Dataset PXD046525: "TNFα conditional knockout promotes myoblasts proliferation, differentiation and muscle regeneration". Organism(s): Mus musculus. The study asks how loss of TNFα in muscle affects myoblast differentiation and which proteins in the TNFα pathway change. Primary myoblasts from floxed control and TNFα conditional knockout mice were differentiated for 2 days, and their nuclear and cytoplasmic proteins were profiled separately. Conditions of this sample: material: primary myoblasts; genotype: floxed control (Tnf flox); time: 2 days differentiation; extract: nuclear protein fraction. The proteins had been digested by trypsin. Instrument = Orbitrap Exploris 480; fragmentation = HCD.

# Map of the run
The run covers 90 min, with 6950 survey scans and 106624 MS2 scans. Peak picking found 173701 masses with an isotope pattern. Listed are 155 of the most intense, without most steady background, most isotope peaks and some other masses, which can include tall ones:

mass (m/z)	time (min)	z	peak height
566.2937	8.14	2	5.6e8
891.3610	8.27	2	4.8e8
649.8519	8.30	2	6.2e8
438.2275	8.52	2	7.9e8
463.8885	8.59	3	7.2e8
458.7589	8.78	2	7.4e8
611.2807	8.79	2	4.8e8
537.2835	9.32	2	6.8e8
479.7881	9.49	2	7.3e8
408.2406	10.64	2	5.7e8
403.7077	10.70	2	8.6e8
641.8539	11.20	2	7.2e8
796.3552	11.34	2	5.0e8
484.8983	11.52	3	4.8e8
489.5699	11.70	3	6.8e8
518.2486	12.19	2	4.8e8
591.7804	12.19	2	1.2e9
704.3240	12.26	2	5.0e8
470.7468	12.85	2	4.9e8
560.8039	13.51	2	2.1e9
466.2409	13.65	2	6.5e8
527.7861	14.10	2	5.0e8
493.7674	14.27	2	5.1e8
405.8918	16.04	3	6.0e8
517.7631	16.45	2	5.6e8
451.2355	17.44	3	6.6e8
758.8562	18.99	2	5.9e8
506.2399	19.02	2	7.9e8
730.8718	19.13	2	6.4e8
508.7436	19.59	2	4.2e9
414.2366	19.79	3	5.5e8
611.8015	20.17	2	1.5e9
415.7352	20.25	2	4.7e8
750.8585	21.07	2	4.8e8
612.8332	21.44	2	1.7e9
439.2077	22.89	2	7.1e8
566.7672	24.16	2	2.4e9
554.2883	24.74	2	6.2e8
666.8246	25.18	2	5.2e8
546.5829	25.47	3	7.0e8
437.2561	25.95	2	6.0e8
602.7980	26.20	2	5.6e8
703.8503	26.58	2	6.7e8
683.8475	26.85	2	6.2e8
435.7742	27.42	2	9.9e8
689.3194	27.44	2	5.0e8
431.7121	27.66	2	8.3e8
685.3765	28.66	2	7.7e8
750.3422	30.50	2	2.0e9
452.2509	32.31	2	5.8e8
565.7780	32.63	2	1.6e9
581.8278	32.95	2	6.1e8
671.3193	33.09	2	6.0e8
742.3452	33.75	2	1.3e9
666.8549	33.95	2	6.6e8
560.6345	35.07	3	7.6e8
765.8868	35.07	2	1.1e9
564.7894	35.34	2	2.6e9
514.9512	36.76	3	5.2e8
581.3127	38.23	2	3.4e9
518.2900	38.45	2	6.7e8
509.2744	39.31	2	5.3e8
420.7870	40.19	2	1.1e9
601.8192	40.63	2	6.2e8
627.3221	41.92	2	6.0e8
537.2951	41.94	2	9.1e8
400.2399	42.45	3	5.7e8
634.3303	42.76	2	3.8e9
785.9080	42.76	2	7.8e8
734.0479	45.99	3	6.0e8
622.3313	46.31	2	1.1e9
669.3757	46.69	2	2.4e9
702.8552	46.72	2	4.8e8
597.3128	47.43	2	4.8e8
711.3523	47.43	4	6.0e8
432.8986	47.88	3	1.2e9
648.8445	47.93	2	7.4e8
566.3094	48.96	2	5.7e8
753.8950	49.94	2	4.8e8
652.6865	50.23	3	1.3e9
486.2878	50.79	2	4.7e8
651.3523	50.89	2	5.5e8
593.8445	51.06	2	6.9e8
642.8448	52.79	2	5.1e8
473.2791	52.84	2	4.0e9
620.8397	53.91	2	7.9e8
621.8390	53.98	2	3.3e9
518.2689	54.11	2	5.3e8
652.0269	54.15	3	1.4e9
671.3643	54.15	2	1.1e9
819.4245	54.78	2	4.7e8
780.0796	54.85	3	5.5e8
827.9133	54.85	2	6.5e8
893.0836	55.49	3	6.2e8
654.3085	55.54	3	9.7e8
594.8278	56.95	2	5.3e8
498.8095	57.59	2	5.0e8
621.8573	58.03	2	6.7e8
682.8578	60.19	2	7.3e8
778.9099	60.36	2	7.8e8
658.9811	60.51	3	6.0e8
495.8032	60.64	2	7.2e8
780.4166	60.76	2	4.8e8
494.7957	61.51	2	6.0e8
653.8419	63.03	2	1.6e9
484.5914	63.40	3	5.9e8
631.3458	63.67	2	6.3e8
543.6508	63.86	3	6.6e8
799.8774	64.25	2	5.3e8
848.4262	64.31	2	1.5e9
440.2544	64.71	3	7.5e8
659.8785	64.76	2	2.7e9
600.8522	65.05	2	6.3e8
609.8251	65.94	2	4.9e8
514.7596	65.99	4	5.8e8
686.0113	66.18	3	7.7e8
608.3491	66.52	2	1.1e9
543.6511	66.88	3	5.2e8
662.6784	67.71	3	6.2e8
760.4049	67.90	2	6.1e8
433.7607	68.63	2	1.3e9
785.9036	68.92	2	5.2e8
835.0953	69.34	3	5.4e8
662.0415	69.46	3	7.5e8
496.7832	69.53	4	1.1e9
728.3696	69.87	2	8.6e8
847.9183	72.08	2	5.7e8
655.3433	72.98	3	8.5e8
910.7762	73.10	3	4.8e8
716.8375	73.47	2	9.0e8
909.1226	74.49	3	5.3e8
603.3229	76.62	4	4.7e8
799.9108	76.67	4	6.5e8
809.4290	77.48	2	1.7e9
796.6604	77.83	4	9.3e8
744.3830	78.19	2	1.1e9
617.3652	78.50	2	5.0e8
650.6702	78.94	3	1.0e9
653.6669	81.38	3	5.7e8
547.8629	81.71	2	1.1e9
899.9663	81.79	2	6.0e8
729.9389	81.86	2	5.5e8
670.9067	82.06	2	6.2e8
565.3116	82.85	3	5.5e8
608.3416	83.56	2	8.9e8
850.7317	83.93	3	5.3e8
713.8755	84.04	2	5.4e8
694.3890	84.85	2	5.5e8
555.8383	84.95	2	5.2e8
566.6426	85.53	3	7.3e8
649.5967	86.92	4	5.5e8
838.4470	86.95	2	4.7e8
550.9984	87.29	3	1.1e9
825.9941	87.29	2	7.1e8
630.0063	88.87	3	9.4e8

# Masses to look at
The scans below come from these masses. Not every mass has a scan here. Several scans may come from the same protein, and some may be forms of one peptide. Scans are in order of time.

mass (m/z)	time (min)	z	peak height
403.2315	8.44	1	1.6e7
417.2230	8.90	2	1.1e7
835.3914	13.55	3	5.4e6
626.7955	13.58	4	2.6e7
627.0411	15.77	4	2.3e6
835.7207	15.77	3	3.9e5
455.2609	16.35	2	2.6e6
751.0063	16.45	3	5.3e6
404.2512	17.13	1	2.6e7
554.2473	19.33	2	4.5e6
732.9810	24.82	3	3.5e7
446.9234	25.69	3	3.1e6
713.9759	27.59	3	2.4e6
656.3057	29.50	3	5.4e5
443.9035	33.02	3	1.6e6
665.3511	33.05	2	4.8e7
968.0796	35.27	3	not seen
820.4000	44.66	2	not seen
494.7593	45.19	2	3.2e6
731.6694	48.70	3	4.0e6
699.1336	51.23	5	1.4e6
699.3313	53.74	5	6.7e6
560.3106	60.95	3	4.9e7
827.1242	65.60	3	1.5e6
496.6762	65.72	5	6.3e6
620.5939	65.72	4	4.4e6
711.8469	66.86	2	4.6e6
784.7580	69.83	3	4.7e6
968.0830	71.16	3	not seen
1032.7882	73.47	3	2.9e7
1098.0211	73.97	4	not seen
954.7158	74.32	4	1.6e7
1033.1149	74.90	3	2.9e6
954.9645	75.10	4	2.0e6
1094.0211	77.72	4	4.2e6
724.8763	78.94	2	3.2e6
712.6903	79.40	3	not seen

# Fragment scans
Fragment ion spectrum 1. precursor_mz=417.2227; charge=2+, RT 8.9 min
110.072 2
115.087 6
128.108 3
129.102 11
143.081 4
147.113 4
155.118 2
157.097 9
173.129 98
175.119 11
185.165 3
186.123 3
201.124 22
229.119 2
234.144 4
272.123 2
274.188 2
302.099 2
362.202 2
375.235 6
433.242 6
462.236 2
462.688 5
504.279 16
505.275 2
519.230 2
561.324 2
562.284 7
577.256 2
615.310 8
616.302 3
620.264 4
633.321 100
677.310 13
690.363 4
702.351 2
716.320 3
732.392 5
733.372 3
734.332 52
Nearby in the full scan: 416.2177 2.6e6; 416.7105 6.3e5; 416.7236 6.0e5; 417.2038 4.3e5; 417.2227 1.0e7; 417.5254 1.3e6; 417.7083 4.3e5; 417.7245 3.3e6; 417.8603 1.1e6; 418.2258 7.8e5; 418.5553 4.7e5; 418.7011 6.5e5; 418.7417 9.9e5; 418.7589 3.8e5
Interpretation: TVEETVR
Confidence: almost certain
Also possible: nothing close
Peak assignments:
173.129 a2
175.119 y1
201.124 b2
229.119 int(VE)
274.188 y2
375.235 y3
504.279 y4
615.310 y5-H2O
633.321 y5
732.392 y6

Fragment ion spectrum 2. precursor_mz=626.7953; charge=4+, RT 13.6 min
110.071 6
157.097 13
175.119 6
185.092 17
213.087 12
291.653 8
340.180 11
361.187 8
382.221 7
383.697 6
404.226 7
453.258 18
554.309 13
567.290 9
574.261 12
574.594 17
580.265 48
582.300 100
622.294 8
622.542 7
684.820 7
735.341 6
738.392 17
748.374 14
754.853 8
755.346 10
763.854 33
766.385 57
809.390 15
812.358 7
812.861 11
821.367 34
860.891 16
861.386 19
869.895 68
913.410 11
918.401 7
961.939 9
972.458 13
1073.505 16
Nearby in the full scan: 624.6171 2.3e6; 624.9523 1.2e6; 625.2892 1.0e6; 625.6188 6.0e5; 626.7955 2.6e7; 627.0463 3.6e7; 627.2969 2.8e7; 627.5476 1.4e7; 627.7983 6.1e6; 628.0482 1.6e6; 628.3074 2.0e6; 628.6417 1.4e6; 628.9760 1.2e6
Interpretation: RPGAAEPSPDGTTGHTYNQYTQR
Confidence: almost certain
Also possible: nothing close
Peak assignments:
110.071 imm. H
157.097 int(PS-CO)
175.119 y1
185.092 int(PS)
213.087 int(PD)
291.653 b6++
340.180 b7++
382.221 b4
383.697 b8++
404.226 y3
453.258 b5
554.309 a6
567.290 y4
580.265 y15+++
582.300 b6
622.294 prec-H2O++++
622.542 prec-NH3++++
684.820 y11++
735.341 y12++
738.392 a8
748.374 b8-H2O
754.853 y13-H2O++
755.346 y13-NH3++
763.854 y13++
766.385 b8
809.390 y6
812.358 y14-H2O++
812.861 y14-NH3++
821.367 y14++
860.891 y15-H2O++
861.386 y15-NH3++
869.895 y15++
913.410 y16++
961.939 y17++
972.458 y7
1073.505 y8

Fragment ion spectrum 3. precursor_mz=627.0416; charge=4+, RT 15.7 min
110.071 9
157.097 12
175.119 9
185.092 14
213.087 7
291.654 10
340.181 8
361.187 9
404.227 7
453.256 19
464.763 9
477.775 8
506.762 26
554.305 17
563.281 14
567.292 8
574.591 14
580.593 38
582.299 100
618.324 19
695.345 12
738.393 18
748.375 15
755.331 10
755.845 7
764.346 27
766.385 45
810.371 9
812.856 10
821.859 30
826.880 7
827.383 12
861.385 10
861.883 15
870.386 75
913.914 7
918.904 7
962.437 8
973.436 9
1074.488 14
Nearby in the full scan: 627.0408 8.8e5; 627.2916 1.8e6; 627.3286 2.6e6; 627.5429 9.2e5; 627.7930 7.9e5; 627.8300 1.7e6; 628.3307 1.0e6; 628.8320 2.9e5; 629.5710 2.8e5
Relative to scan 2, this peptide measures about 0.99 Da heavier. Recurring here: that scan's b5, b6, b6++, b7++, b8, y1, y3 and y4. Moved by the same mass, divided by the ion's charge: scan 2's y6 to 810.371, y7 to 973.436, y8 to 1074.488, y13++ to 764.346, y14++ to 821.859.
Interpretation: RPGAAEPSPDGTTGHTYN(+0.98)QYTQR
Confidence: almost certain
Also possible: nothing close
Peak assignments:
110.071 imm. H
157.097 int(PS-CO)
175.119 y1
185.092 int(PS)
213.087 int(PD)
291.654 b6++
340.181 b7++
404.227 y3
453.256 b5
554.305 a6
567.292 y4
580.593 y15+++
582.299 b6
695.345 y5
738.393 a8
748.375 b8-H2O
764.346 y13++
766.385 b8
810.371 y6
812.856 y14-H2O++
821.859 y14++
861.385 y15-H2O++
861.883 y15-H2O++ M+1
870.386 y15++
962.437 y17++
973.436 y7
1074.488 y8

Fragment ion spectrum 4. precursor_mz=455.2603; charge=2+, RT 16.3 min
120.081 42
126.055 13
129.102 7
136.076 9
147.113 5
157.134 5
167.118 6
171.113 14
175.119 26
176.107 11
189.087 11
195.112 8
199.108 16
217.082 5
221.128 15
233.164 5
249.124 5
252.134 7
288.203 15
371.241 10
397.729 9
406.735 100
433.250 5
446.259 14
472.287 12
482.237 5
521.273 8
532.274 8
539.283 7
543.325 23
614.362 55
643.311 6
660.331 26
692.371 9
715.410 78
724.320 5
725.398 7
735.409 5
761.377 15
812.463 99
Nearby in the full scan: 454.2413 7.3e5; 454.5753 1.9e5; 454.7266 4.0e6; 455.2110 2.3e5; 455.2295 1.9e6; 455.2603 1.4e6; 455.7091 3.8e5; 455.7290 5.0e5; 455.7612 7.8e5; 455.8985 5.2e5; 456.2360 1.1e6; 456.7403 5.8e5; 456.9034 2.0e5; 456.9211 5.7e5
Interpretation: PPTAATPVR
Confidence: almost certain
Also possible: nothing close
Peak assignments:
167.118 a2
171.113 int(PT-CO)
175.119 y1
195.112 b2
199.108 int(PT)
371.241 y3
397.729 y8-H2O++
406.735 y8++
446.259 prec-H2O++
472.287 y4
521.273 b6-H2O
539.283 b6
543.325 y5
614.362 y6
715.410 y7
735.409 b8
812.463 y8

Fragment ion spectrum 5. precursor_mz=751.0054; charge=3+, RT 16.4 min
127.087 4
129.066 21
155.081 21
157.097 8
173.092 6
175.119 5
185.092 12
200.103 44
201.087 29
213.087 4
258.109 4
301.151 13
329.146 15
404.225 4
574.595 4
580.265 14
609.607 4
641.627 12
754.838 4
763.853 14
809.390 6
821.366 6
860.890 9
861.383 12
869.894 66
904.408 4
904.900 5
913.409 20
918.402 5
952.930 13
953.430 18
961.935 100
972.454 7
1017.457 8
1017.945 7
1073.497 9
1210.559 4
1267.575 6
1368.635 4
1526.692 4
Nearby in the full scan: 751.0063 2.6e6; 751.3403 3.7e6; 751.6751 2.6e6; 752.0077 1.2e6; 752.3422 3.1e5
Compared with scan 2, this peptide measures about 253.16 Da lighter. Recurring here: scan 2's y6, y7, y8, y13++, y14++, y15++, y16++ and y17++. Shifted by that mass: that scan's b4 to 129.066 (b2 here), b5 to 200.103 (b3 here), b6 to 329.146 (b4 here).
Interpretation: GAAEPSPDGTTGHTYNQYTQR
Confidence: almost certain
Also possible: nothing close
Peak assignments:
129.066 b2
157.097 int(PS-CO)
173.092 int(AE-CO)
175.119 y1
185.092 int(PS)
200.103 b3
201.087 int(AE)
213.087 int(PD)
301.151 a4
329.146 b4
404.225 y3
763.853 y13++
809.390 y6
821.366 y14++
860.890 y15-H2O++
861.383 y15-NH3++
869.894 y15++
904.408 y16-H2O++
904.900 y16-NH3++
913.409 y16++
952.930 y17-H2O++
953.430 y17-NH3++
961.935 y17++
972.454 y7
1017.457 y18-H2O++
1017.945 y18-NH3++
1073.497 y8
1210.559 y9
1267.575 y10
1368.635 y11
1526.692 y13

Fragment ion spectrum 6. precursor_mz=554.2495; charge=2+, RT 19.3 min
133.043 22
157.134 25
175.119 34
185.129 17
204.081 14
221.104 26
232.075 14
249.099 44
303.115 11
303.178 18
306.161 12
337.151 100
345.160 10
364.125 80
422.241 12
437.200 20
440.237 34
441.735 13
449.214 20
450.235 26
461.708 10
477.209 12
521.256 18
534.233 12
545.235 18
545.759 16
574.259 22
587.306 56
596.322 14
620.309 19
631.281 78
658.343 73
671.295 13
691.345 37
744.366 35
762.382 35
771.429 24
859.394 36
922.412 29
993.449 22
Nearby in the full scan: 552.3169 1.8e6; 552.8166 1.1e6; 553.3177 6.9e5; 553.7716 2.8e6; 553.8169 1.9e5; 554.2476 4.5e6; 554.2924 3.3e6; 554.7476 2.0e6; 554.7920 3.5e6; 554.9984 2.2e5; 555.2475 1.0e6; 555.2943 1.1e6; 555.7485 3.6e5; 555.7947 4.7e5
Interpretation: (-17.03)-QHDLGHMMR
Confidence: highly likely
Also possible: nothing close
Peak assignments:
175.119 y1
221.104 a2
232.075 b2-NH3
249.099 b2
306.161 y2
364.125 b3
437.200 y3
449.214 a4
477.209 b4
534.233 b5
545.235 prec-H2O++
574.259 y4
631.281 y5
671.295 b6
744.366 y6
859.394 y7
Apparently also in the isolation window: IAC(+57.02)AAVDC(+57.02)VK, charge 2, m/z 553.77; its peaks: b2 185.129, b3 345.160, y5 620.309, y6 691.345, y7 762.382, y8 922.412, y9 993.449

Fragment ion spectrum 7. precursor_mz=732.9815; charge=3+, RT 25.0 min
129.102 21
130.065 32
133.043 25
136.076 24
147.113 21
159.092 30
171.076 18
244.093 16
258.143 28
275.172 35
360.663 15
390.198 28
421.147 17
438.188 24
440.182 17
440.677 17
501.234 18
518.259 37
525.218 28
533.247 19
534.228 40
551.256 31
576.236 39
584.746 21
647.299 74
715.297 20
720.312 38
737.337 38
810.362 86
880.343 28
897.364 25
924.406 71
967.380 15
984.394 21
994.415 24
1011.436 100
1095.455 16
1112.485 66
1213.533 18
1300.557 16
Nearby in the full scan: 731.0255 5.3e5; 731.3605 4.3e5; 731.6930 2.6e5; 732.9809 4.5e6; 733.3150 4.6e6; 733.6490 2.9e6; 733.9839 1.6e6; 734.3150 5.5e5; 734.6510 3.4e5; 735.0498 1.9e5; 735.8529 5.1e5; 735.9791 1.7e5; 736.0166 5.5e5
Interpretation: QDGHLWC(+57.02)STTSNYEQDQK
Confidence: almost certain
Also possible: nothing close
Peak assignments:
129.102 y1-H2O
133.043 imm. C(cam)
136.076 imm. Y
147.113 y1
159.092 imm. W
244.093 b2
258.143 y2-NH3
275.172 y2
390.198 y3
421.147 b4-NH3
440.182 b7-H2O++
440.677 b7-NH3++
501.234 y4-NH3
518.259 y4
533.247 b5-H2O
534.228 b5-NH3
551.256 b5
584.746 b10-H2O++
647.299 y5
720.312 b6-NH3
737.337 b6
810.362 y6
880.343 b7-NH3
897.364 b7
924.406 y7
967.380 b8-NH3
984.394 b8
994.415 y8-NH3
1011.436 y8
1095.455 y9-NH3
1112.485 y9
1213.533 y10
1300.557 y11

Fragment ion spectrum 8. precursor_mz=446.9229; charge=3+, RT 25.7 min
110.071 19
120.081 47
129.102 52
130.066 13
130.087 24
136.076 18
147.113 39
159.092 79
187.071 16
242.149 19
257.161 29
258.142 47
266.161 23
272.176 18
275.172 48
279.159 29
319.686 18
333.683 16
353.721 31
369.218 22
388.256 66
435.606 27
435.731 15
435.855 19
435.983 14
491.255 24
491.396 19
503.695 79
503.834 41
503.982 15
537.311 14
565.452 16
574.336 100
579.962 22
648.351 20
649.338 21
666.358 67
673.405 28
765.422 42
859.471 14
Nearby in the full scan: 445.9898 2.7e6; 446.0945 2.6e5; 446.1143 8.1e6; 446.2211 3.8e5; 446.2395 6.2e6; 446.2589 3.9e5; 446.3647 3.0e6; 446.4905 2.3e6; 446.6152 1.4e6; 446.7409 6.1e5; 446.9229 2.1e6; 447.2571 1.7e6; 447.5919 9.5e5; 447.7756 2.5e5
Interpretation: KHTLGEVWIQK
Confidence: almost certain
Also possible: nothing close
Peak assignments:
110.071 imm. H
129.102 y1-H2O
130.087 y1-NH3
147.113 y1
159.092 imm. W
187.071 int(GE)
242.149 int(IQ)
257.161 y2-H2O
258.142 y2-NH3
266.161 b2
275.172 y2
279.159 y4-NH3++
333.683 b6++
388.256 y3
537.311 b5
574.336 y4
648.351 b6-H2O
649.338 b6-NH3
666.358 b6
673.405 y5
765.422 b7
859.471 y7

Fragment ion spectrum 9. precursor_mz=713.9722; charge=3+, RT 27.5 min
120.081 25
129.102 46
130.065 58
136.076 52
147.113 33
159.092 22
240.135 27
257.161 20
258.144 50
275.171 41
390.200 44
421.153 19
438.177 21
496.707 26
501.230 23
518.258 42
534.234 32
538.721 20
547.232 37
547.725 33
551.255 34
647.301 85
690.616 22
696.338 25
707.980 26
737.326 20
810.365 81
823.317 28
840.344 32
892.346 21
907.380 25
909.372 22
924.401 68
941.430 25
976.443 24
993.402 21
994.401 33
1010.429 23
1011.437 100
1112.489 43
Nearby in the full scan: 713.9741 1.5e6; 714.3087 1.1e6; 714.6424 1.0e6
Compared with scan 7, the neutral mass is about 57.03 Da lighter. Recurring here: scan 7's y2, y3, y4, y5, y6, y7, y8 and y9. Shifted by that mass: that scan's b7 to 840.344.
Interpretation: QDGHLWCSTTSNYEQDQK
Confidence: almost certain
Also possible: nothing close
Peak assignments:
129.102 y1-H2O
136.076 imm. Y
147.113 y1
159.092 imm. W
257.161 y2-H2O
258.144 y2-NH3
275.171 y2
390.200 y3
421.153 b4-NH3
438.177 b4
501.230 y4-NH3
518.258 y4
534.234 b5-NH3
551.255 b5
647.301 y5
707.980 prec-H2O+++
810.365 y6
823.317 b7-NH3
840.344 b7
907.380 y7-NH3
909.372 b8-H2O
924.401 y7
994.401 y8-NH3
1010.429 b9-H2O
1011.437 y8
1112.489 y9

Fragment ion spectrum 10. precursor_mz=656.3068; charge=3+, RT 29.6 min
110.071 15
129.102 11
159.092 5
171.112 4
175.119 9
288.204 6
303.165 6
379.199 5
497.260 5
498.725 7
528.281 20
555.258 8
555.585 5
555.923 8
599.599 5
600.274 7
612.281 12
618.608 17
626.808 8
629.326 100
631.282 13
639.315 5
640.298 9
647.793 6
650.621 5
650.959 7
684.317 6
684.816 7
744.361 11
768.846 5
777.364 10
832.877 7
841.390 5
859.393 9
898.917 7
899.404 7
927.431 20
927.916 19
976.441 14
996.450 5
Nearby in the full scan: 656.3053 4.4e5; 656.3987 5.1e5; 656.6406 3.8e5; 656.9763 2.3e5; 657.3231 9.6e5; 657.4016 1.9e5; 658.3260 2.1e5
Compared with scan 6, the neutral mass is about 859.41 Da heavier. Shared peaks include that scan's y1, y5, y6 and y7.
Interpretation: IGDQWDKQHDLGHMMR
Confidence: almost certain
Also possible: nothing close
Peak assignments:
110.071 imm. H
159.092 imm. W
171.112 b2
175.119 y1
498.725 y8++
600.274 b5
612.281 b10++
618.608 y15+++
626.808 y10++
631.282 y5
650.621 prec-NH3+++
650.959 prec-NH3+++ M+1
684.317 y11++
684.816 y11++ M+1
744.361 y6
768.846 y12-NH3++
777.364 y12++
832.877 y13-NH3++
841.390 y13++
859.393 y7
898.917 y14++
996.450 y8

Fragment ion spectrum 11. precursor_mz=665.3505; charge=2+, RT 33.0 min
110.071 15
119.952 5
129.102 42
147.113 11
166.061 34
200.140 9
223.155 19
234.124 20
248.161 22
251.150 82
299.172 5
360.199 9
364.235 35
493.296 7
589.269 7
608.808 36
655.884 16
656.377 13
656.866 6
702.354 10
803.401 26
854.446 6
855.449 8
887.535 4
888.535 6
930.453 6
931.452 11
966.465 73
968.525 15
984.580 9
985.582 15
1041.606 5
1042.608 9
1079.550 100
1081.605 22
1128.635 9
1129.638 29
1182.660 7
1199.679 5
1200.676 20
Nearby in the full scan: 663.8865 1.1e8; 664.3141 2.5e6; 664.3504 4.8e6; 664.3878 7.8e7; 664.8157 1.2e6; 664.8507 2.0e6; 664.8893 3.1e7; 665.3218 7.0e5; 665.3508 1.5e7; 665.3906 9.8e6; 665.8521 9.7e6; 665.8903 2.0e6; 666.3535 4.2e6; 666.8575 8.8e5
Interpretation: IHLYTLNDNAR
Confidence: almost certain
Also possible: nothing close
Peak assignments:
110.071 imm. H
223.155 a2
251.150 b2
360.199 y3
364.235 b3
589.269 y5
608.808 y10++
702.354 y6
803.401 y7
966.465 y8
1079.550 y9

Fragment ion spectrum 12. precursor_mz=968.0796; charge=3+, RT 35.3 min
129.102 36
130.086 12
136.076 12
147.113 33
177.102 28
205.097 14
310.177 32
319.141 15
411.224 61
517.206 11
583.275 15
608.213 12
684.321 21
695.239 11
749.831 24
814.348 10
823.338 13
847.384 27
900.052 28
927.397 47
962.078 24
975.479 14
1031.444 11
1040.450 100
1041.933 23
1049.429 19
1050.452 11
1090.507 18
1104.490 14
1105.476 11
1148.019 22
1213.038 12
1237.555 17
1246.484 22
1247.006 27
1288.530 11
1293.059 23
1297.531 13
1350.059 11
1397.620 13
Interpretation: GFNC(+57.02)ESKPEPEETC(+57.02)FDKYTGN(+0.98)TYK
Confidence: almost certain
Also possible: nothing close
Peak assignments:
129.102 y1-H2O
130.086 y1-NH3
136.076 imm. Y
147.113 y1
177.102 a2
205.097 b2
310.177 y2
319.141 b3
411.224 y3
583.275 y5
608.213 b5
684.321 y6
695.239 b6
749.831 y12++
814.348 y13++
823.338 b7
847.384 y7
900.052 y22+++
927.397 y15++
962.078 prec-H2O+++
975.479 y8
1031.444 b9-H2O
1040.450 y17++
1049.429 b9
1090.507 y9
1104.490 y18++
1148.019 y19++
1237.555 y10
1246.484 b21++
1288.530 b22-NH3++
1397.620 y11

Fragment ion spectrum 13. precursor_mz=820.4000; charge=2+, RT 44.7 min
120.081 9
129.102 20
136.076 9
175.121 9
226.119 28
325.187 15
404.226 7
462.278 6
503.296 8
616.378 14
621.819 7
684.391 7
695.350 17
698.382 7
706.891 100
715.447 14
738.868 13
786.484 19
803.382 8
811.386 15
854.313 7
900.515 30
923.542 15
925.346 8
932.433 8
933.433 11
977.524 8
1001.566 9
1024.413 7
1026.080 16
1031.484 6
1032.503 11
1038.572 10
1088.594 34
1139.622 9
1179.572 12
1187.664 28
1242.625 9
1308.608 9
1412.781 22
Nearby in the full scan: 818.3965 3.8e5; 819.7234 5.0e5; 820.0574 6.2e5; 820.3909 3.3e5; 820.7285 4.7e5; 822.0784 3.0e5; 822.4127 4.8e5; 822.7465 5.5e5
Interpretation: YSFCTDHAVLVQTR
Confidence: almost certain
Also possible: nothing close
Peak assignments:
120.081 imm. F
136.076 imm. Y
175.121 y1
404.226 y3
462.278 y8++
503.296 y4
616.378 y5
621.819 y11++
695.350 y12++
715.447 y6
738.868 y13++
786.484 y7
811.386 prec-H2O++
854.313 b7
923.542 y8
925.346 b8
1024.413 b9
1038.572 y9
1139.622 y10
1242.625 y11

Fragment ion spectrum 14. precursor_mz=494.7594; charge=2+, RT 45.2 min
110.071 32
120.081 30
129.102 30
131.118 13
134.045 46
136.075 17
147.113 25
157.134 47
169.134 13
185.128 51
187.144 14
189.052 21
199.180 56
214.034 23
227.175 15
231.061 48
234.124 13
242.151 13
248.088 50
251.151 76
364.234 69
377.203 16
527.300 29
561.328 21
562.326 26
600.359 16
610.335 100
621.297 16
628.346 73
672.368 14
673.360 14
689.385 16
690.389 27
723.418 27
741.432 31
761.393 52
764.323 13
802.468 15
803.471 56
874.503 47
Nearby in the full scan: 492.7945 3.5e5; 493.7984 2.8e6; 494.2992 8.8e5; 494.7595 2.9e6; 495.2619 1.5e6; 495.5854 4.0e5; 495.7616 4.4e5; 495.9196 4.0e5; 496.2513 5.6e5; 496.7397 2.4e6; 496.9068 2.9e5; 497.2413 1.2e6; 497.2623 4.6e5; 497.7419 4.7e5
Relative to scan 11, this peptide measures about 341.18 Da lighter. Recurring here: scan 11's b2 and b3. Moved by the same mass: scan 11's y5 to 248.088 (y2 here).
Interpretation: IHLYTLND
Confidence: almost certain
Also possible: nothing close
Peak assignments:
110.071 imm. H
134.045 y1
136.075 imm. Y
231.061 y2-NH3
248.088 y2
251.151 b2
364.234 b3
527.300 b4
610.335 b5-H2O
628.346 b5
723.418 b6-H2O
741.432 b6

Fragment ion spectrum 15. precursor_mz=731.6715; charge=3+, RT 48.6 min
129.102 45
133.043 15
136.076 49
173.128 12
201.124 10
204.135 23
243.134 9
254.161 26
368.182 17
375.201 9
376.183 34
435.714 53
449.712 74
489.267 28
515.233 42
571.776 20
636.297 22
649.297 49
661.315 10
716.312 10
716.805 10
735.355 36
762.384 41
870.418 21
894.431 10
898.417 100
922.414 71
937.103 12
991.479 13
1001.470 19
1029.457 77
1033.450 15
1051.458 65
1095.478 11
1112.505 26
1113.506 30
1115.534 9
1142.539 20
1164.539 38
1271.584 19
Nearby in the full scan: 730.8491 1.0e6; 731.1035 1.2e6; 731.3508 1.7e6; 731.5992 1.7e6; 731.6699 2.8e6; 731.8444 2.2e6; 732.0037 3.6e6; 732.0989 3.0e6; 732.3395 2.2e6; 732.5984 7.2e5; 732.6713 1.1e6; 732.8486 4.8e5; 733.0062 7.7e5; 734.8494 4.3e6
Interpretation: RPHETGGYMLEC(+57.02)LC(+57.02)LGN(+0.98)GK
Confidence: highly likely
Also possible: nothing close
Peak assignments:
129.102 y1-H2O
133.043 imm. C(cam)
136.076 imm. Y
204.135 y2
243.134 int(LE)
254.161 b2
368.182 b7++
376.183 y4
449.712 b8++
489.267 y5
515.233 b9++
571.776 b10++
636.297 b11++
649.297 y6
716.312 b12++
735.355 b7
762.384 y7
870.418 a8
898.417 b8
922.414 y8
1001.470 a9
1029.457 b9
1033.450 y9-H2O
1051.458 y9
1142.539 b10
1164.539 y10
1271.584 b11

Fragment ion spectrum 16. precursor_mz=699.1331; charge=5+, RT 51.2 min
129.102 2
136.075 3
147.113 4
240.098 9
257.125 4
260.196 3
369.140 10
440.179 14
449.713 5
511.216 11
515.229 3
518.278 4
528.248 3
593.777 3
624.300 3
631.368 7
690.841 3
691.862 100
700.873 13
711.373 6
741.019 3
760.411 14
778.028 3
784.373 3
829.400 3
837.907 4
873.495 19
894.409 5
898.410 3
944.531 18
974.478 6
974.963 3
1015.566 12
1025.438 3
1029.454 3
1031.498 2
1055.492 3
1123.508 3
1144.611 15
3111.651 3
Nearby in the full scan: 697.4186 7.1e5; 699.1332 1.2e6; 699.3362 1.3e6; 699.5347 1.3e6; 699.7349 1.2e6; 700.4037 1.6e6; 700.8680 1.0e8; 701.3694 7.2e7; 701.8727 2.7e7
Against scan 15, the neutral mass is about 1298.64 Da heavier. Shared peaks include scan 15's b8, b8++, b9 and b9++.
Interpretation: RPHETGGYMLEC(+57.02)LC(+57.02)LGNGKGEWTC(+57.02)KPIAEK
Confidence: about even
Also possible: nothing close
Peak assignments:
129.102 y1-H2O
136.075 imm. Y
147.113 y1
449.713 b8++
515.229 b9++
741.019 y19+++
829.400 y15-NH3++
837.907 y15++
898.410 b8
974.478 y17++
1029.454 b9

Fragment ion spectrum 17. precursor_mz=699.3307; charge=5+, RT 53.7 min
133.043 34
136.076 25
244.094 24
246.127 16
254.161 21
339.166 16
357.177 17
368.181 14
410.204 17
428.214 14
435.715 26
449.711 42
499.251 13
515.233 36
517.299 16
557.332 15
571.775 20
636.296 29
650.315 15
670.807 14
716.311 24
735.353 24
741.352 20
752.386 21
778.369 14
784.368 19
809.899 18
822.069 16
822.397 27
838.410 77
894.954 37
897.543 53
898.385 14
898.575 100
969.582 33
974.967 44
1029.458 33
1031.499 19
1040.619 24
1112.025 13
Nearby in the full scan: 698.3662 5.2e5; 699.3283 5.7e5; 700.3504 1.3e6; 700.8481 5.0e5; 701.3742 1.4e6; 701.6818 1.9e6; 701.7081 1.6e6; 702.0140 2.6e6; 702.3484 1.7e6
Compared with scan 15, this peptide measures about 1299.62 Da heavier. Shared peaks include that scan's b7, b7++, b8++, b9, b9++, b10++, b11++ and b12++.
Interpretation: RPHETGGYMLEC(+57.02)LC(+57.02)LGN(+0.98)GKGEWTC(+57.02)KPIAEK
Confidence: more likely than not
Also possible: nothing close
Peak assignments:
133.043 imm. C(cam)
136.076 imm. Y
254.161 b2
368.181 b7++
449.711 b8++
515.233 b9++
557.332 y5
571.775 b10++
636.296 b11++
650.315 y17+++
716.311 b12++
735.353 b7
741.352 y19+++
752.386 y13++
784.368 y20+++
809.899 y14++
822.069 y21+++
822.397 y21+++ M+1
838.410 y15++
894.954 y16++
974.967 y17++
1029.458 b9

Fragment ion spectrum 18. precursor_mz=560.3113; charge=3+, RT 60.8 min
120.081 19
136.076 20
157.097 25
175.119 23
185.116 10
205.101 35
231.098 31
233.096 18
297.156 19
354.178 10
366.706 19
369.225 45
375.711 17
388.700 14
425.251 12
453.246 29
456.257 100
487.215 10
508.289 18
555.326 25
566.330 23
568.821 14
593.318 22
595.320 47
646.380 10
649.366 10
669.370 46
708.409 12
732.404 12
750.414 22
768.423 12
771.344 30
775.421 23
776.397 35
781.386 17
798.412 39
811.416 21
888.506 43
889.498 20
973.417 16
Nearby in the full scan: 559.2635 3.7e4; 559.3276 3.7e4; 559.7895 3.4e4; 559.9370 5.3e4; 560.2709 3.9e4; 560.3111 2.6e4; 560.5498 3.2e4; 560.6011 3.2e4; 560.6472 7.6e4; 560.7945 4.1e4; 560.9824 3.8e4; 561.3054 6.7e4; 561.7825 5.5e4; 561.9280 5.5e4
Interpretation: PAQGVITTLENVSPPR
Confidence: almost certain
Also possible: nothing close
Peak assignments:
157.097 int(GV)
175.119 y1
185.116 y3++
297.156 b3
354.178 b4
369.225 y3
425.251 a5
453.246 b5
456.257 y4
555.326 y5
566.330 b6
649.366 b7-H2O
669.370 y6
750.414 b8-H2O
768.423 b8
781.386 y7-NH3
798.412 y7

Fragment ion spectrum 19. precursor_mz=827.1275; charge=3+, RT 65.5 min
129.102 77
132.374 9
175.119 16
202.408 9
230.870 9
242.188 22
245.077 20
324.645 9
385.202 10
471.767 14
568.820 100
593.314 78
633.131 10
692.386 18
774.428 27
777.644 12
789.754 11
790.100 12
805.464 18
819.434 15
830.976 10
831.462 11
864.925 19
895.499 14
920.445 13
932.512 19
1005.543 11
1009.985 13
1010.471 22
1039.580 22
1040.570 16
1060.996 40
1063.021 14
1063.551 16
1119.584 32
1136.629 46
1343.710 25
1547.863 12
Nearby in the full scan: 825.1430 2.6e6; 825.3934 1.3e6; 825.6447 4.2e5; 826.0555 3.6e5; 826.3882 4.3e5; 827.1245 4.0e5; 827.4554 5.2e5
Interpretation: IKLDGYELPNSLPPHLVPPSHR
Confidence: highly likely
Also possible: nothing close
Peak assignments:
175.119 y1
242.188 b2
471.767 y8++
568.820 y10++
593.314 y5
692.386 y6
774.428 y14++
805.464 y7
819.434 b7
830.976 y15++
895.499 y16++
932.512 b8
1005.543 y18++
1039.580 y9
1119.584 y20++
1136.629 y10
1343.710 b12
1547.863 y14

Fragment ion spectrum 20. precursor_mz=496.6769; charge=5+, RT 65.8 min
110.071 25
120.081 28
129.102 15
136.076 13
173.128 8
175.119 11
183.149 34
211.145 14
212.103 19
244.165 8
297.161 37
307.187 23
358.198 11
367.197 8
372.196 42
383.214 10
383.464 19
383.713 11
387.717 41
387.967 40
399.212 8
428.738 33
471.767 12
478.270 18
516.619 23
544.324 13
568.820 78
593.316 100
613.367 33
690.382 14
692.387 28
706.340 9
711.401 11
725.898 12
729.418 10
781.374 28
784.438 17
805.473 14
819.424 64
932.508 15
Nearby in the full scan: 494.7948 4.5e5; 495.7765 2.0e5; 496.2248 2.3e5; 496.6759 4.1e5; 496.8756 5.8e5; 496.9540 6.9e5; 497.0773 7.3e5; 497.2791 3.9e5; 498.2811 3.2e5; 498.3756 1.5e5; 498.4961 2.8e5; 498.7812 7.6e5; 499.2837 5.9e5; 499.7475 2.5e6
Same neutral mass as scan 19, at another charge and at about the same time. The peaks in common include that scan's b7, b8, y1, y5, y6, y7, y8++ and y10++.
Interpretation: IKLDGYELPNSLPPHLVPPSHR
Confidence: almost certain
Also possible: nothing close
Peak assignments:
110.071 imm. H
136.076 imm. Y
175.119 y1
183.149 int(LP-CO)
211.145 int(LP)
212.103 int(PN)
297.161 y5++
399.212 y3
471.767 y8++
516.619 y14+++
544.324 int(PPHLV)
568.820 y10++
593.316 y5
690.382 b6
692.387 y6
725.898 y13++
805.473 y7
819.424 b7
932.508 b8

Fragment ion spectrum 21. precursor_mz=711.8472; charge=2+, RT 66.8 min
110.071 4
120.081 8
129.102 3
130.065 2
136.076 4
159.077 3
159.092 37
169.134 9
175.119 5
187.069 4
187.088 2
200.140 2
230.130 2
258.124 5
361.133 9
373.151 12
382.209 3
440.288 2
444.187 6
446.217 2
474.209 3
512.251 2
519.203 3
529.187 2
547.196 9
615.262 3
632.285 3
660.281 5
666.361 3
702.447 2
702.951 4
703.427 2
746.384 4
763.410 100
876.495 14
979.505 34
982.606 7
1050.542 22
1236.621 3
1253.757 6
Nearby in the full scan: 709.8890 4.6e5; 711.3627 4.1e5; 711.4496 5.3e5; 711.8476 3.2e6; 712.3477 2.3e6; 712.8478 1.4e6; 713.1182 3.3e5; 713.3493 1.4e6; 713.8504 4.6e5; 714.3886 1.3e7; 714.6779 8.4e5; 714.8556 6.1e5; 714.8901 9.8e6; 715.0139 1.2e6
Interpretation: GEWACIPYSQLR
Confidence: almost certain
Also possible: nothing close
Peak assignments:
136.076 imm. Y
159.077 a2
159.092 imm. W
175.119 y1
187.069 b2
230.130 int(WA-CO)
258.124 int(WA)
361.133 int(WAC)
373.151 b3
382.209 y6++
444.187 b4
519.203 a5
529.187 b5-H2O
547.196 b5
632.285 a6
660.281 b6
666.361 y5
746.384 y6-NH3
763.410 y6
876.495 y7
979.505 y8
1050.542 y9
1236.621 y10

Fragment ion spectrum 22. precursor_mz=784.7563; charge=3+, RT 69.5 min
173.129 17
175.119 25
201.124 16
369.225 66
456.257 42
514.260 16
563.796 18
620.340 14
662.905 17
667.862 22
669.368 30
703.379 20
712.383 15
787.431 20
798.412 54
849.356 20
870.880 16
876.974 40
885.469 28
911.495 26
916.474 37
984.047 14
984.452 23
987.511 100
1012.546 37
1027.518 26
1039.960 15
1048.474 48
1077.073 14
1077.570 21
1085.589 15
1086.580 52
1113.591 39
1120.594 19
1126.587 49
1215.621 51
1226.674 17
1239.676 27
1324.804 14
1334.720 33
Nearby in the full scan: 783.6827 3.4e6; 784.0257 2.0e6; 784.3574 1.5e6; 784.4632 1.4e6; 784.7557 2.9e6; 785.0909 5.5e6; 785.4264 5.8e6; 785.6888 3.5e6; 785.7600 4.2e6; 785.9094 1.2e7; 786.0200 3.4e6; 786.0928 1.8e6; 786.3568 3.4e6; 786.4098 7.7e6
Compared with scan 18, this peptide measures about 673.34 Da heavier. Recurring here: scan 18's y1, y3, y4, y6 and y7. Shifted by that mass: that scan's b4 to 1027.518 (b10 here), b5 to 1126.587 (b11 here), b6 to 1239.676 (b12 here).
Interpretation: DTLTSRPAQGVITTLENVSPPR
Confidence: highly likely
Also possible: nothing close
Peak assignments:
175.119 y1
369.225 y3
456.257 y4
514.260 b10++
563.796 b11++
620.340 b12++
669.368 y6
712.383 b14-H2O++
798.412 y7
911.495 y8
1012.546 y9
1027.518 b10
1113.591 y10
1126.587 b11
1226.674 y11
1239.676 b12

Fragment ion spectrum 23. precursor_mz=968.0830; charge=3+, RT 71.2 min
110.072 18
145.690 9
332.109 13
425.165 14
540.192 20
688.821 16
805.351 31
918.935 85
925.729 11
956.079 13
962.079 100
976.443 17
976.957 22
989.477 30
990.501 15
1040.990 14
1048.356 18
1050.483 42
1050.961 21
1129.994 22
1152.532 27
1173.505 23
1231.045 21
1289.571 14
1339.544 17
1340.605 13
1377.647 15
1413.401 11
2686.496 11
Interpretation: QPTDDSC(+57.02)FDPYTVSHYAIGEEWER
Confidence: highly likely
Also possible: nothing close
Peak assignments:
110.072 imm. H
332.109 int(TDD)
425.165 b4-NH3
540.192 b5-NH3
688.821 y11++
805.351 y6
918.935 y15++
962.079 prec-H2O+++
976.443 y16++
989.477 y8
1040.990 y17-H2O++
1048.356 b9-H2O
1129.994 y18++
1152.532 y9
1173.505 y19++
1231.045 y20++
1289.571 y10

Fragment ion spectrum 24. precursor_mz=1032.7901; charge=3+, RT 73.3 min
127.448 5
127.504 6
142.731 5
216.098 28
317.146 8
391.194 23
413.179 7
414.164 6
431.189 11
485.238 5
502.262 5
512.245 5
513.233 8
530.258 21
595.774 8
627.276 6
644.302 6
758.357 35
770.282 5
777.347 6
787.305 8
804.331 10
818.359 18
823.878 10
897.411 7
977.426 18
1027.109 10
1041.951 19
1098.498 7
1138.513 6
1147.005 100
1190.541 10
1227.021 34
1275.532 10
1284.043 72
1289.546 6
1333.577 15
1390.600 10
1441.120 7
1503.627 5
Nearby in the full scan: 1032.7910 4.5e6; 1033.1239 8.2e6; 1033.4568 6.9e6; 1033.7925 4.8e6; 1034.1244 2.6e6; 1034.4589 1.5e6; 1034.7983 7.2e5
Interpretation: TNTNVNC(+57.02)PIEC(+57.02)FMPLDVQADRDDSRE
Confidence: almost certain
Also possible: nothing close
Peak assignments:
216.098 b2
317.146 b3
391.194 y3
413.179 b4-H2O
414.164 b4-NH3
431.189 b4
502.262 a5
512.245 b5-H2O
513.233 b5-NH3
530.258 b5
595.774 y10++
627.276 b6-NH3
644.302 b6
758.357 y13++
777.347 y6
787.305 b7-NH3
804.331 b7
823.878 y14++
897.411 y15++
977.426 y16++
1027.109 prec-NH3+++
1041.951 y17++
1098.498 y18++
1138.513 y19-NH3++
1147.005 y19++
1190.541 y10
1227.021 y20++
1275.532 y21-NH3++
1284.043 y21++
1333.577 y22++
1390.600 y23++
1441.120 y24++

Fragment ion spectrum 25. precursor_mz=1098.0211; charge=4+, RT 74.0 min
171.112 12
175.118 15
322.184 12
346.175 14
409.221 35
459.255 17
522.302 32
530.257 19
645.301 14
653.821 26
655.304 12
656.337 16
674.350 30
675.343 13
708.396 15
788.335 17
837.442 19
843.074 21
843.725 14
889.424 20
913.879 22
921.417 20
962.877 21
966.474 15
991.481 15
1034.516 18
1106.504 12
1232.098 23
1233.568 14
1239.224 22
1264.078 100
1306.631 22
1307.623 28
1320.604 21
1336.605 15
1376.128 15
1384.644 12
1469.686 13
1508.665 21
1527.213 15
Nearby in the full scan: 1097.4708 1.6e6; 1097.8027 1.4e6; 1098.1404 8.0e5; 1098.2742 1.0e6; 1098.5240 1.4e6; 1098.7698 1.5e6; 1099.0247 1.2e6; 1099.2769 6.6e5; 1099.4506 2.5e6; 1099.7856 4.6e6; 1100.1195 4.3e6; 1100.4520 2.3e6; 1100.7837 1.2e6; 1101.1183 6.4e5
Interpretation: TPFITNPGYDTEN(+0.98)GIQLPGTTHQQPSVGQQM(+15.99)IFEEHGFR
Confidence: less likely
Also possible: TPFITNPGYDTEN(+0.98)GIQLP(+15.99)GTTHQQPSVGQQMIFEEHGFR, less likely; TPFITNPGYDTEN(+0.98)GIQLPGTTHQQP(+15.99)SVGQQMIFEEHGFR, less likely
Same sequence; the site is what is uncertain.
Peak assignments (best match):
171.112 a2
175.118 y1
322.184 y2
346.175 b3
459.255 b4
645.301 y5
655.304 y10++
656.337 b6-H2O
674.350 b6
843.074 y22+++
889.424 y15++
921.417 y7
991.481 b9
1034.516 y8
1106.504 b10
1233.568 b23-H2O++
1239.224 y33+++
1264.078 y22++
1306.631 b24++
1336.605 b12
1376.128 y24-NH3++
1384.644 y24++
1508.665 b14
1527.213 y27++

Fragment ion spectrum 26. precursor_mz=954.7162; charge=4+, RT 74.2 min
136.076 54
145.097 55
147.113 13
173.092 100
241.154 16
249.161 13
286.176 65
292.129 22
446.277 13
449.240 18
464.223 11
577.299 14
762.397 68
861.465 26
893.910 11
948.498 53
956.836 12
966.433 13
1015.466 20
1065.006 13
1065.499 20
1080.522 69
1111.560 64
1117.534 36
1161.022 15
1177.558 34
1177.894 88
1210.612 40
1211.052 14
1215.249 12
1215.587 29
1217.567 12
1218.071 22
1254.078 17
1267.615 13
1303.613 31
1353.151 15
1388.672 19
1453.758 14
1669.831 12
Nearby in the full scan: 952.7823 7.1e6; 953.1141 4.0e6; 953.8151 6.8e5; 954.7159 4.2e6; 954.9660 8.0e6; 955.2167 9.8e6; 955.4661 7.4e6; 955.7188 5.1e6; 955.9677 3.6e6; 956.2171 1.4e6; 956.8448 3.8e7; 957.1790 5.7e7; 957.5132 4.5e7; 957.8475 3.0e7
Interpretation: TAIYQPQTHPQPAPYGHC(+57.02)VTDSGVVYSVGMQWLK
Confidence: highly likely
Also possible: nothing close
Peak assignments:
136.076 imm. Y
145.097 a2
147.113 y1
173.092 b2
286.176 b3
292.129 int(YQ)
446.277 y3
449.240 b4
464.223 int(PQTH)
577.299 b5
762.397 y6
861.465 y7
948.498 y8
1015.466 b18-H2O++
1065.006 b19-H2O++
1065.499 b19-NH3++
1080.522 y29+++
1111.560 y9
1177.558 y31+++
1177.894 y31+++ M+1
1215.249 y32+++
1215.587 y32+++ M+1
1254.078 b23++
1303.613 b24++
1353.151 b25++
1388.672 y25++
1453.758 y13
1669.831 y15

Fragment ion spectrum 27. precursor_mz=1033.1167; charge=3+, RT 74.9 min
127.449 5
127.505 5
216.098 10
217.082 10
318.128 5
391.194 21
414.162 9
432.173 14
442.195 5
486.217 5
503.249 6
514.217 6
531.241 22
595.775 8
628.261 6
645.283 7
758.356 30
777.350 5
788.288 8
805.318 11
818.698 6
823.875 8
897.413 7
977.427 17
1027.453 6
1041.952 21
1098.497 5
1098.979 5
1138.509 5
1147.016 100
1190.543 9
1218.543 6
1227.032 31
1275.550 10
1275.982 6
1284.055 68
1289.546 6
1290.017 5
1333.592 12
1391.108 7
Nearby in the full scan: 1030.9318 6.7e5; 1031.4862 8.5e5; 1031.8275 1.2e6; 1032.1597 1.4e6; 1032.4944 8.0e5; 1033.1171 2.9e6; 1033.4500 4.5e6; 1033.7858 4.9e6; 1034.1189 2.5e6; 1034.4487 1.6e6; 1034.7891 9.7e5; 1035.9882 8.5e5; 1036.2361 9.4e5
Compared with scan 24, the neutral mass is about 0.98 Da heavier. Recurring here: scan 24's y15++, y16++, y17++, y18++, y19++, y20++, y21++ and y22++. Moved by the same mass: that scan's b2 to 217.082, b3 to 318.128, b4 to 432.173, b5 to 531.241, b6 to 645.283.
Interpretation: TN(+0.98)TNVNC(+57.02)PIEC(+57.02)FMPLDVQADRDDSRE
Confidence: more likely than not
Also possible: TNTN(+0.98)VNC(+57.02)PIEC(+57.02)FMPLDVQADRDDSRE, less likely
Same sequence; the site is what is uncertain.
Peak assignments (best match):
216.098 int(TN)
217.082 b2
318.128 b3
391.194 y3
414.162 b4-H2O
432.173 b4
503.249 a5
514.217 b5-NH3
531.241 b5
595.775 y10++
628.261 b6-NH3
645.283 b6
758.356 y13++
777.350 y6
788.288 b7-NH3
805.318 b7
823.875 y14++
897.413 y15++
977.427 y16++
1041.952 y17++
1098.497 y18++
1138.509 y19-NH3++
1147.016 y19++
1190.543 y10
1227.032 y20++
1275.550 y21-NH3++
1284.055 y21++
1333.592 y22++

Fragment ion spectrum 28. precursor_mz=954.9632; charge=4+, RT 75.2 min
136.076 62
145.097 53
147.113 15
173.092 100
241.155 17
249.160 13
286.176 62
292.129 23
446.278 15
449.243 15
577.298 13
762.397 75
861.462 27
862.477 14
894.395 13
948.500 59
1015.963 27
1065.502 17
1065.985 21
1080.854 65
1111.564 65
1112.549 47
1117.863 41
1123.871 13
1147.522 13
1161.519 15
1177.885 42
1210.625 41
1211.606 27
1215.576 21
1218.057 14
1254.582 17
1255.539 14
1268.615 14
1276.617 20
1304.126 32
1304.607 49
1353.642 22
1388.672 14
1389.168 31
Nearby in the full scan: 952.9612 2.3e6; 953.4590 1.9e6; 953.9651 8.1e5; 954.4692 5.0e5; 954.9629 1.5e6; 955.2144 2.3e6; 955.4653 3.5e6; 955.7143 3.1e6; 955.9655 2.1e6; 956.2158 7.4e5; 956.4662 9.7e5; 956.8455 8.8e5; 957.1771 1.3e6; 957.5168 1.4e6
Interpretation: TAIYQPQTHPQPAPYGHC(+57.02)VTDSGVVYSVGMQWLK at M+1
Confidence: less likely
Also possible: TAIYQPQ(+0.98)THPQPAPYGHC(+57.02)VTDSGVVYSVGMQWLK, less likely; TAIYQPQTHPQ(+0.98)PAPYGHC(+57.02)VTDSGVVYSVGMQWLK, less likely
Peak assignments (best match):
136.076 imm. Y
145.097 a2
147.113 y1
173.092 b2
286.176 b3
292.129 int(YQ)
446.278 y3
449.243 b4
577.298 b5
762.397 y6
861.462 y7
948.500 y8
1015.963 b18-NH3++
1065.502 b19-NH3++
1111.564 y9
1210.625 y10
1388.672 y25++
1389.168 y25++ M+1

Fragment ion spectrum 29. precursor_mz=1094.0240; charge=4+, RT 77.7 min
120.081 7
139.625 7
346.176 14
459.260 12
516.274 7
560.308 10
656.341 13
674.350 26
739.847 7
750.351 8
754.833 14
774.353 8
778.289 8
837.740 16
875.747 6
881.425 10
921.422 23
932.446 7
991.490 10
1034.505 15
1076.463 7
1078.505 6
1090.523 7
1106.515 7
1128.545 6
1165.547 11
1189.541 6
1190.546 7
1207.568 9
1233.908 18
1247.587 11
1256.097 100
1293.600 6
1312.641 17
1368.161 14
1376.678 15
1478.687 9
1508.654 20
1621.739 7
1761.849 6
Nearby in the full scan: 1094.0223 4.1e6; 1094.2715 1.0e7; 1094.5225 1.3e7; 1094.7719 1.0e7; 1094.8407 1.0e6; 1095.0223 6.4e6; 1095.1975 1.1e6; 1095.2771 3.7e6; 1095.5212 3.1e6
Interpretation: TPFITNPGYDTEN(+0.98)GIQLPGTTHQQPSVGQQMIFEEHGFR
Confidence: more likely than not
Also possible: nothing close
Peak assignments:
120.081 imm. F
346.176 b3
459.260 b4
516.274 y4
560.308 b5
656.341 b6-H2O
674.350 b6
739.847 y12++
774.353 y6
837.740 y22+++
881.425 y15++
921.422 y7
991.490 b9
1034.505 y8
1106.515 b10
1128.545 y19++
1165.547 y9
1189.541 b11-H2O
1190.546 b11-NH3
1207.568 b11
1233.908 y33+++
1247.587 y22-NH3++
1256.097 y22++
1293.600 y10
1312.641 y23++
1368.161 y24-NH3++
1376.678 y24++
1478.687 y12
1508.654 b14
1621.739 b15
1761.849 y15

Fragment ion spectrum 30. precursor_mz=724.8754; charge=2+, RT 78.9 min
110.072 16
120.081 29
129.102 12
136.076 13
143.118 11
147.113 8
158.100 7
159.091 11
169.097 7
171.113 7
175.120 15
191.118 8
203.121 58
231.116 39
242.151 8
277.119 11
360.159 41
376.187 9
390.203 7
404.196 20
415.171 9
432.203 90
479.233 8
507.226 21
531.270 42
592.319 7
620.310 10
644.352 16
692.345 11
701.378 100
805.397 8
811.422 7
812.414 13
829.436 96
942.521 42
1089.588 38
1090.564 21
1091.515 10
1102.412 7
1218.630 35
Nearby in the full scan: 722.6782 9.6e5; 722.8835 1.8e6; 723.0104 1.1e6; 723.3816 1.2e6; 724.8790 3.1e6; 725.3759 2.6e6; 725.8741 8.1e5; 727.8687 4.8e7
Interpretation: MVEFLQGIVPC(+57.02)R
Confidence: almost certain
Also possible: nothing close
Peak assignments:
120.081 imm. F
143.118 int(GI-CO)
171.113 int(GI)
175.120 y1
203.121 a2
231.116 b2
242.151 int(LQ)
277.119 int(EF)
360.159 b3
376.187 int(VEF)
390.203 int(EFL)
415.171 y3-NH3
432.203 y3
479.233 a4
507.226 b4
531.270 y4
592.319 a5
620.310 b5
644.352 y5
701.378 y6
805.397 b7
812.414 y7-NH3
829.436 y7
942.521 y8
1089.588 y9
1218.630 y10

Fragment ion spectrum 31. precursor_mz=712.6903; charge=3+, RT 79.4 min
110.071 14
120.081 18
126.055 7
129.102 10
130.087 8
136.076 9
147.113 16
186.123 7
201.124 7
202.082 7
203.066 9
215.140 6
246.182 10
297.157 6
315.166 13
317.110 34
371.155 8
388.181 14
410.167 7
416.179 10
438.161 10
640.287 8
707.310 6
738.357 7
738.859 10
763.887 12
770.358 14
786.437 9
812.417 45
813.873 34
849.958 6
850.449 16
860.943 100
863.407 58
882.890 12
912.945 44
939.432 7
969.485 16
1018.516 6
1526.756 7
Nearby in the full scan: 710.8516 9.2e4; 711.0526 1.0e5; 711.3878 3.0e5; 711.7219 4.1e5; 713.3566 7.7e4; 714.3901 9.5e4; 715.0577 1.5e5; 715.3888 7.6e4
Interpretation: SDNVPPPTDLQFVELTDVK + a sodium ion in place of a proton (+21.982 Da) (site open)
Confidence: about even
Also possible: nothing close
Peak assignments:
120.081 imm. F
129.102 y1-H2O
130.087 y1-NH3
147.113 y1
203.066 b2
215.140 int(LT)
246.182 y2
317.110 b3
388.181 a4
416.179 b4
763.887 y13++
812.417 y14++
860.943 y15++

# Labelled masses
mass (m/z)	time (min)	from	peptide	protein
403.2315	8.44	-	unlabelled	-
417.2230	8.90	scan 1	TVEETVR	Tars1
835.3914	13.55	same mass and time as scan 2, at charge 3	RPGAAEPSPDGTTGHTYNQYTQR	Fn1
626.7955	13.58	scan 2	RPGAAEPSPDGTTGHTYNQYTQR	Fn1
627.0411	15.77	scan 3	RPGAAEPSPDGTTGHTYN(+0.98)QYTQR	Fn1
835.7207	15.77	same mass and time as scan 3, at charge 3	RPGAAEPSPDGTTGHTYN(+0.98)QYTQR	Fn1
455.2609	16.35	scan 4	PPTAATPVR	Fn1
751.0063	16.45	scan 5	GAAEPSPDGTTGHTYNQYTQR	Fn1
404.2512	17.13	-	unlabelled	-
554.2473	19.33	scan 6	(-17.03)-QHDLGHMMR	Fn1
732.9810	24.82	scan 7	QDGHLWC(+57.02)STTSNYEQDQK	Fn1
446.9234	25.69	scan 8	KHTLGEVWIQK	Nmd3
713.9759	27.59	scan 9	QDGHLWCSTTSNYEQDQK	Fn1
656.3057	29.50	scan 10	IGDQWDKQHDLGHMMR	Fn1
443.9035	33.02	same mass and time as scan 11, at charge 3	IHLYTLNDNAR	Fn1
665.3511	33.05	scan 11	IHLYTLNDNAR	Fn1
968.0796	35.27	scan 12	GFNC(+57.02)ESKPEPEETC(+57.02)FDKYTGN(+0.98)TYK	Fn1
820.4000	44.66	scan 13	YSFCTDHAVLVQTR	Fn1
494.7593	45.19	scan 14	IHLYTLND	Fn1
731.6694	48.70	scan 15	RPHETGGYMLEC(+57.02)LC(+57.02)LGN(+0.98)GK	Fn1
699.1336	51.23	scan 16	RPHETGGYMLEC(+57.02)LC(+57.02)LGNGKGEWTC(+57.02)KPIAEK (uncertain)	Fn1, if the peptide is right
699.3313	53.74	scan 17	RPHETGGYMLEC(+57.02)LC(+57.02)LGN(+0.98)GKGEWTC(+57.02)KPIAEK (uncertain)	Fn1, if the peptide is right
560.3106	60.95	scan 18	PAQGVITTLENVSPPR	Fn1
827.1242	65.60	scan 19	IKLDGYELPNSLPPHLVPPSHR	Ehd4
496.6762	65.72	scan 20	IKLDGYELPNSLPPHLVPPSHR	Ehd4
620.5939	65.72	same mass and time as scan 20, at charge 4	IKLDGYELPNSLPPHLVPPSHR	Ehd4
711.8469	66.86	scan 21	GEWACIPYSQLR	Fn1
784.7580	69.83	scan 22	DTLTSRPAQGVITTLENVSPPR	Fn1
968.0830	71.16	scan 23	QPTDDSC(+57.02)FDPYTVSHYAIGEEWER	Fn1
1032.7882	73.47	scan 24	TNTNVNC(+57.02)PIEC(+57.02)FMPLDVQADRDDSRE	Fn1
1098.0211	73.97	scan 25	TPFITNPGYDTEN(+0.98)GIQLPGTTHQQPSVGQQM(+15.99)IFEEHGFR (site uncertain)	Fn1
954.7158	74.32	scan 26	TAIYQPQTHPQPAPYGHC(+57.02)VTDSGVVYSVGMQWLK	Fn1
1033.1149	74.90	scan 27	TN(+0.98)TNVNC(+57.02)PIEC(+57.02)FMPLDVQADRDDSRE (site uncertain)	Fn1
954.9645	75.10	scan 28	TAIYQPQTHPQPAPYGHC(+57.02)VTDSGVVYSVGMQWLK at M+1 (only a guess)	Fn1, if the peptide is right
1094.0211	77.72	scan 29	TPFITNPGYDTEN(+0.98)GIQLPGTTHQQPSVGQQMIFEEHGFR (uncertain)	Fn1, if the peptide is right
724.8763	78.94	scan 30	MVEFLQGIVPC(+57.02)R	Nmd3
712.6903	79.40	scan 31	SDNVPPPTDLQFVELTDVK plus a sodium ion in place of a proton (+21.982 Da), site not determined (only a guess)	Fn1, if the peptide is right

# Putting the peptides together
- Scans 2, 3, 4, 5, 6, 7, 9, 10, 11, 12, 13, 14, 15, 18, 21, 22, 23, 24, 25, 26 and 27: 18 peptides of Fibronectin (Fn1, P11276). These scans cover residues 85-108, 157-175, 291-324, 380-411, 480-495, 504-515, 1887-1908, 1971-1981, 2110-2148, 2152-2160, 2290-2313, 2425-2447 and 2452-2477 of its 2477 residues. Scans 16, 17, 28, 29 and 31 may belong here too.
- Scans 8 and 30: 2 peptides of 60S ribosomal export protein NMD3 (Nmd3, Q99L48). These scans cover residues 208-219 and 339-349 of its 503 residues.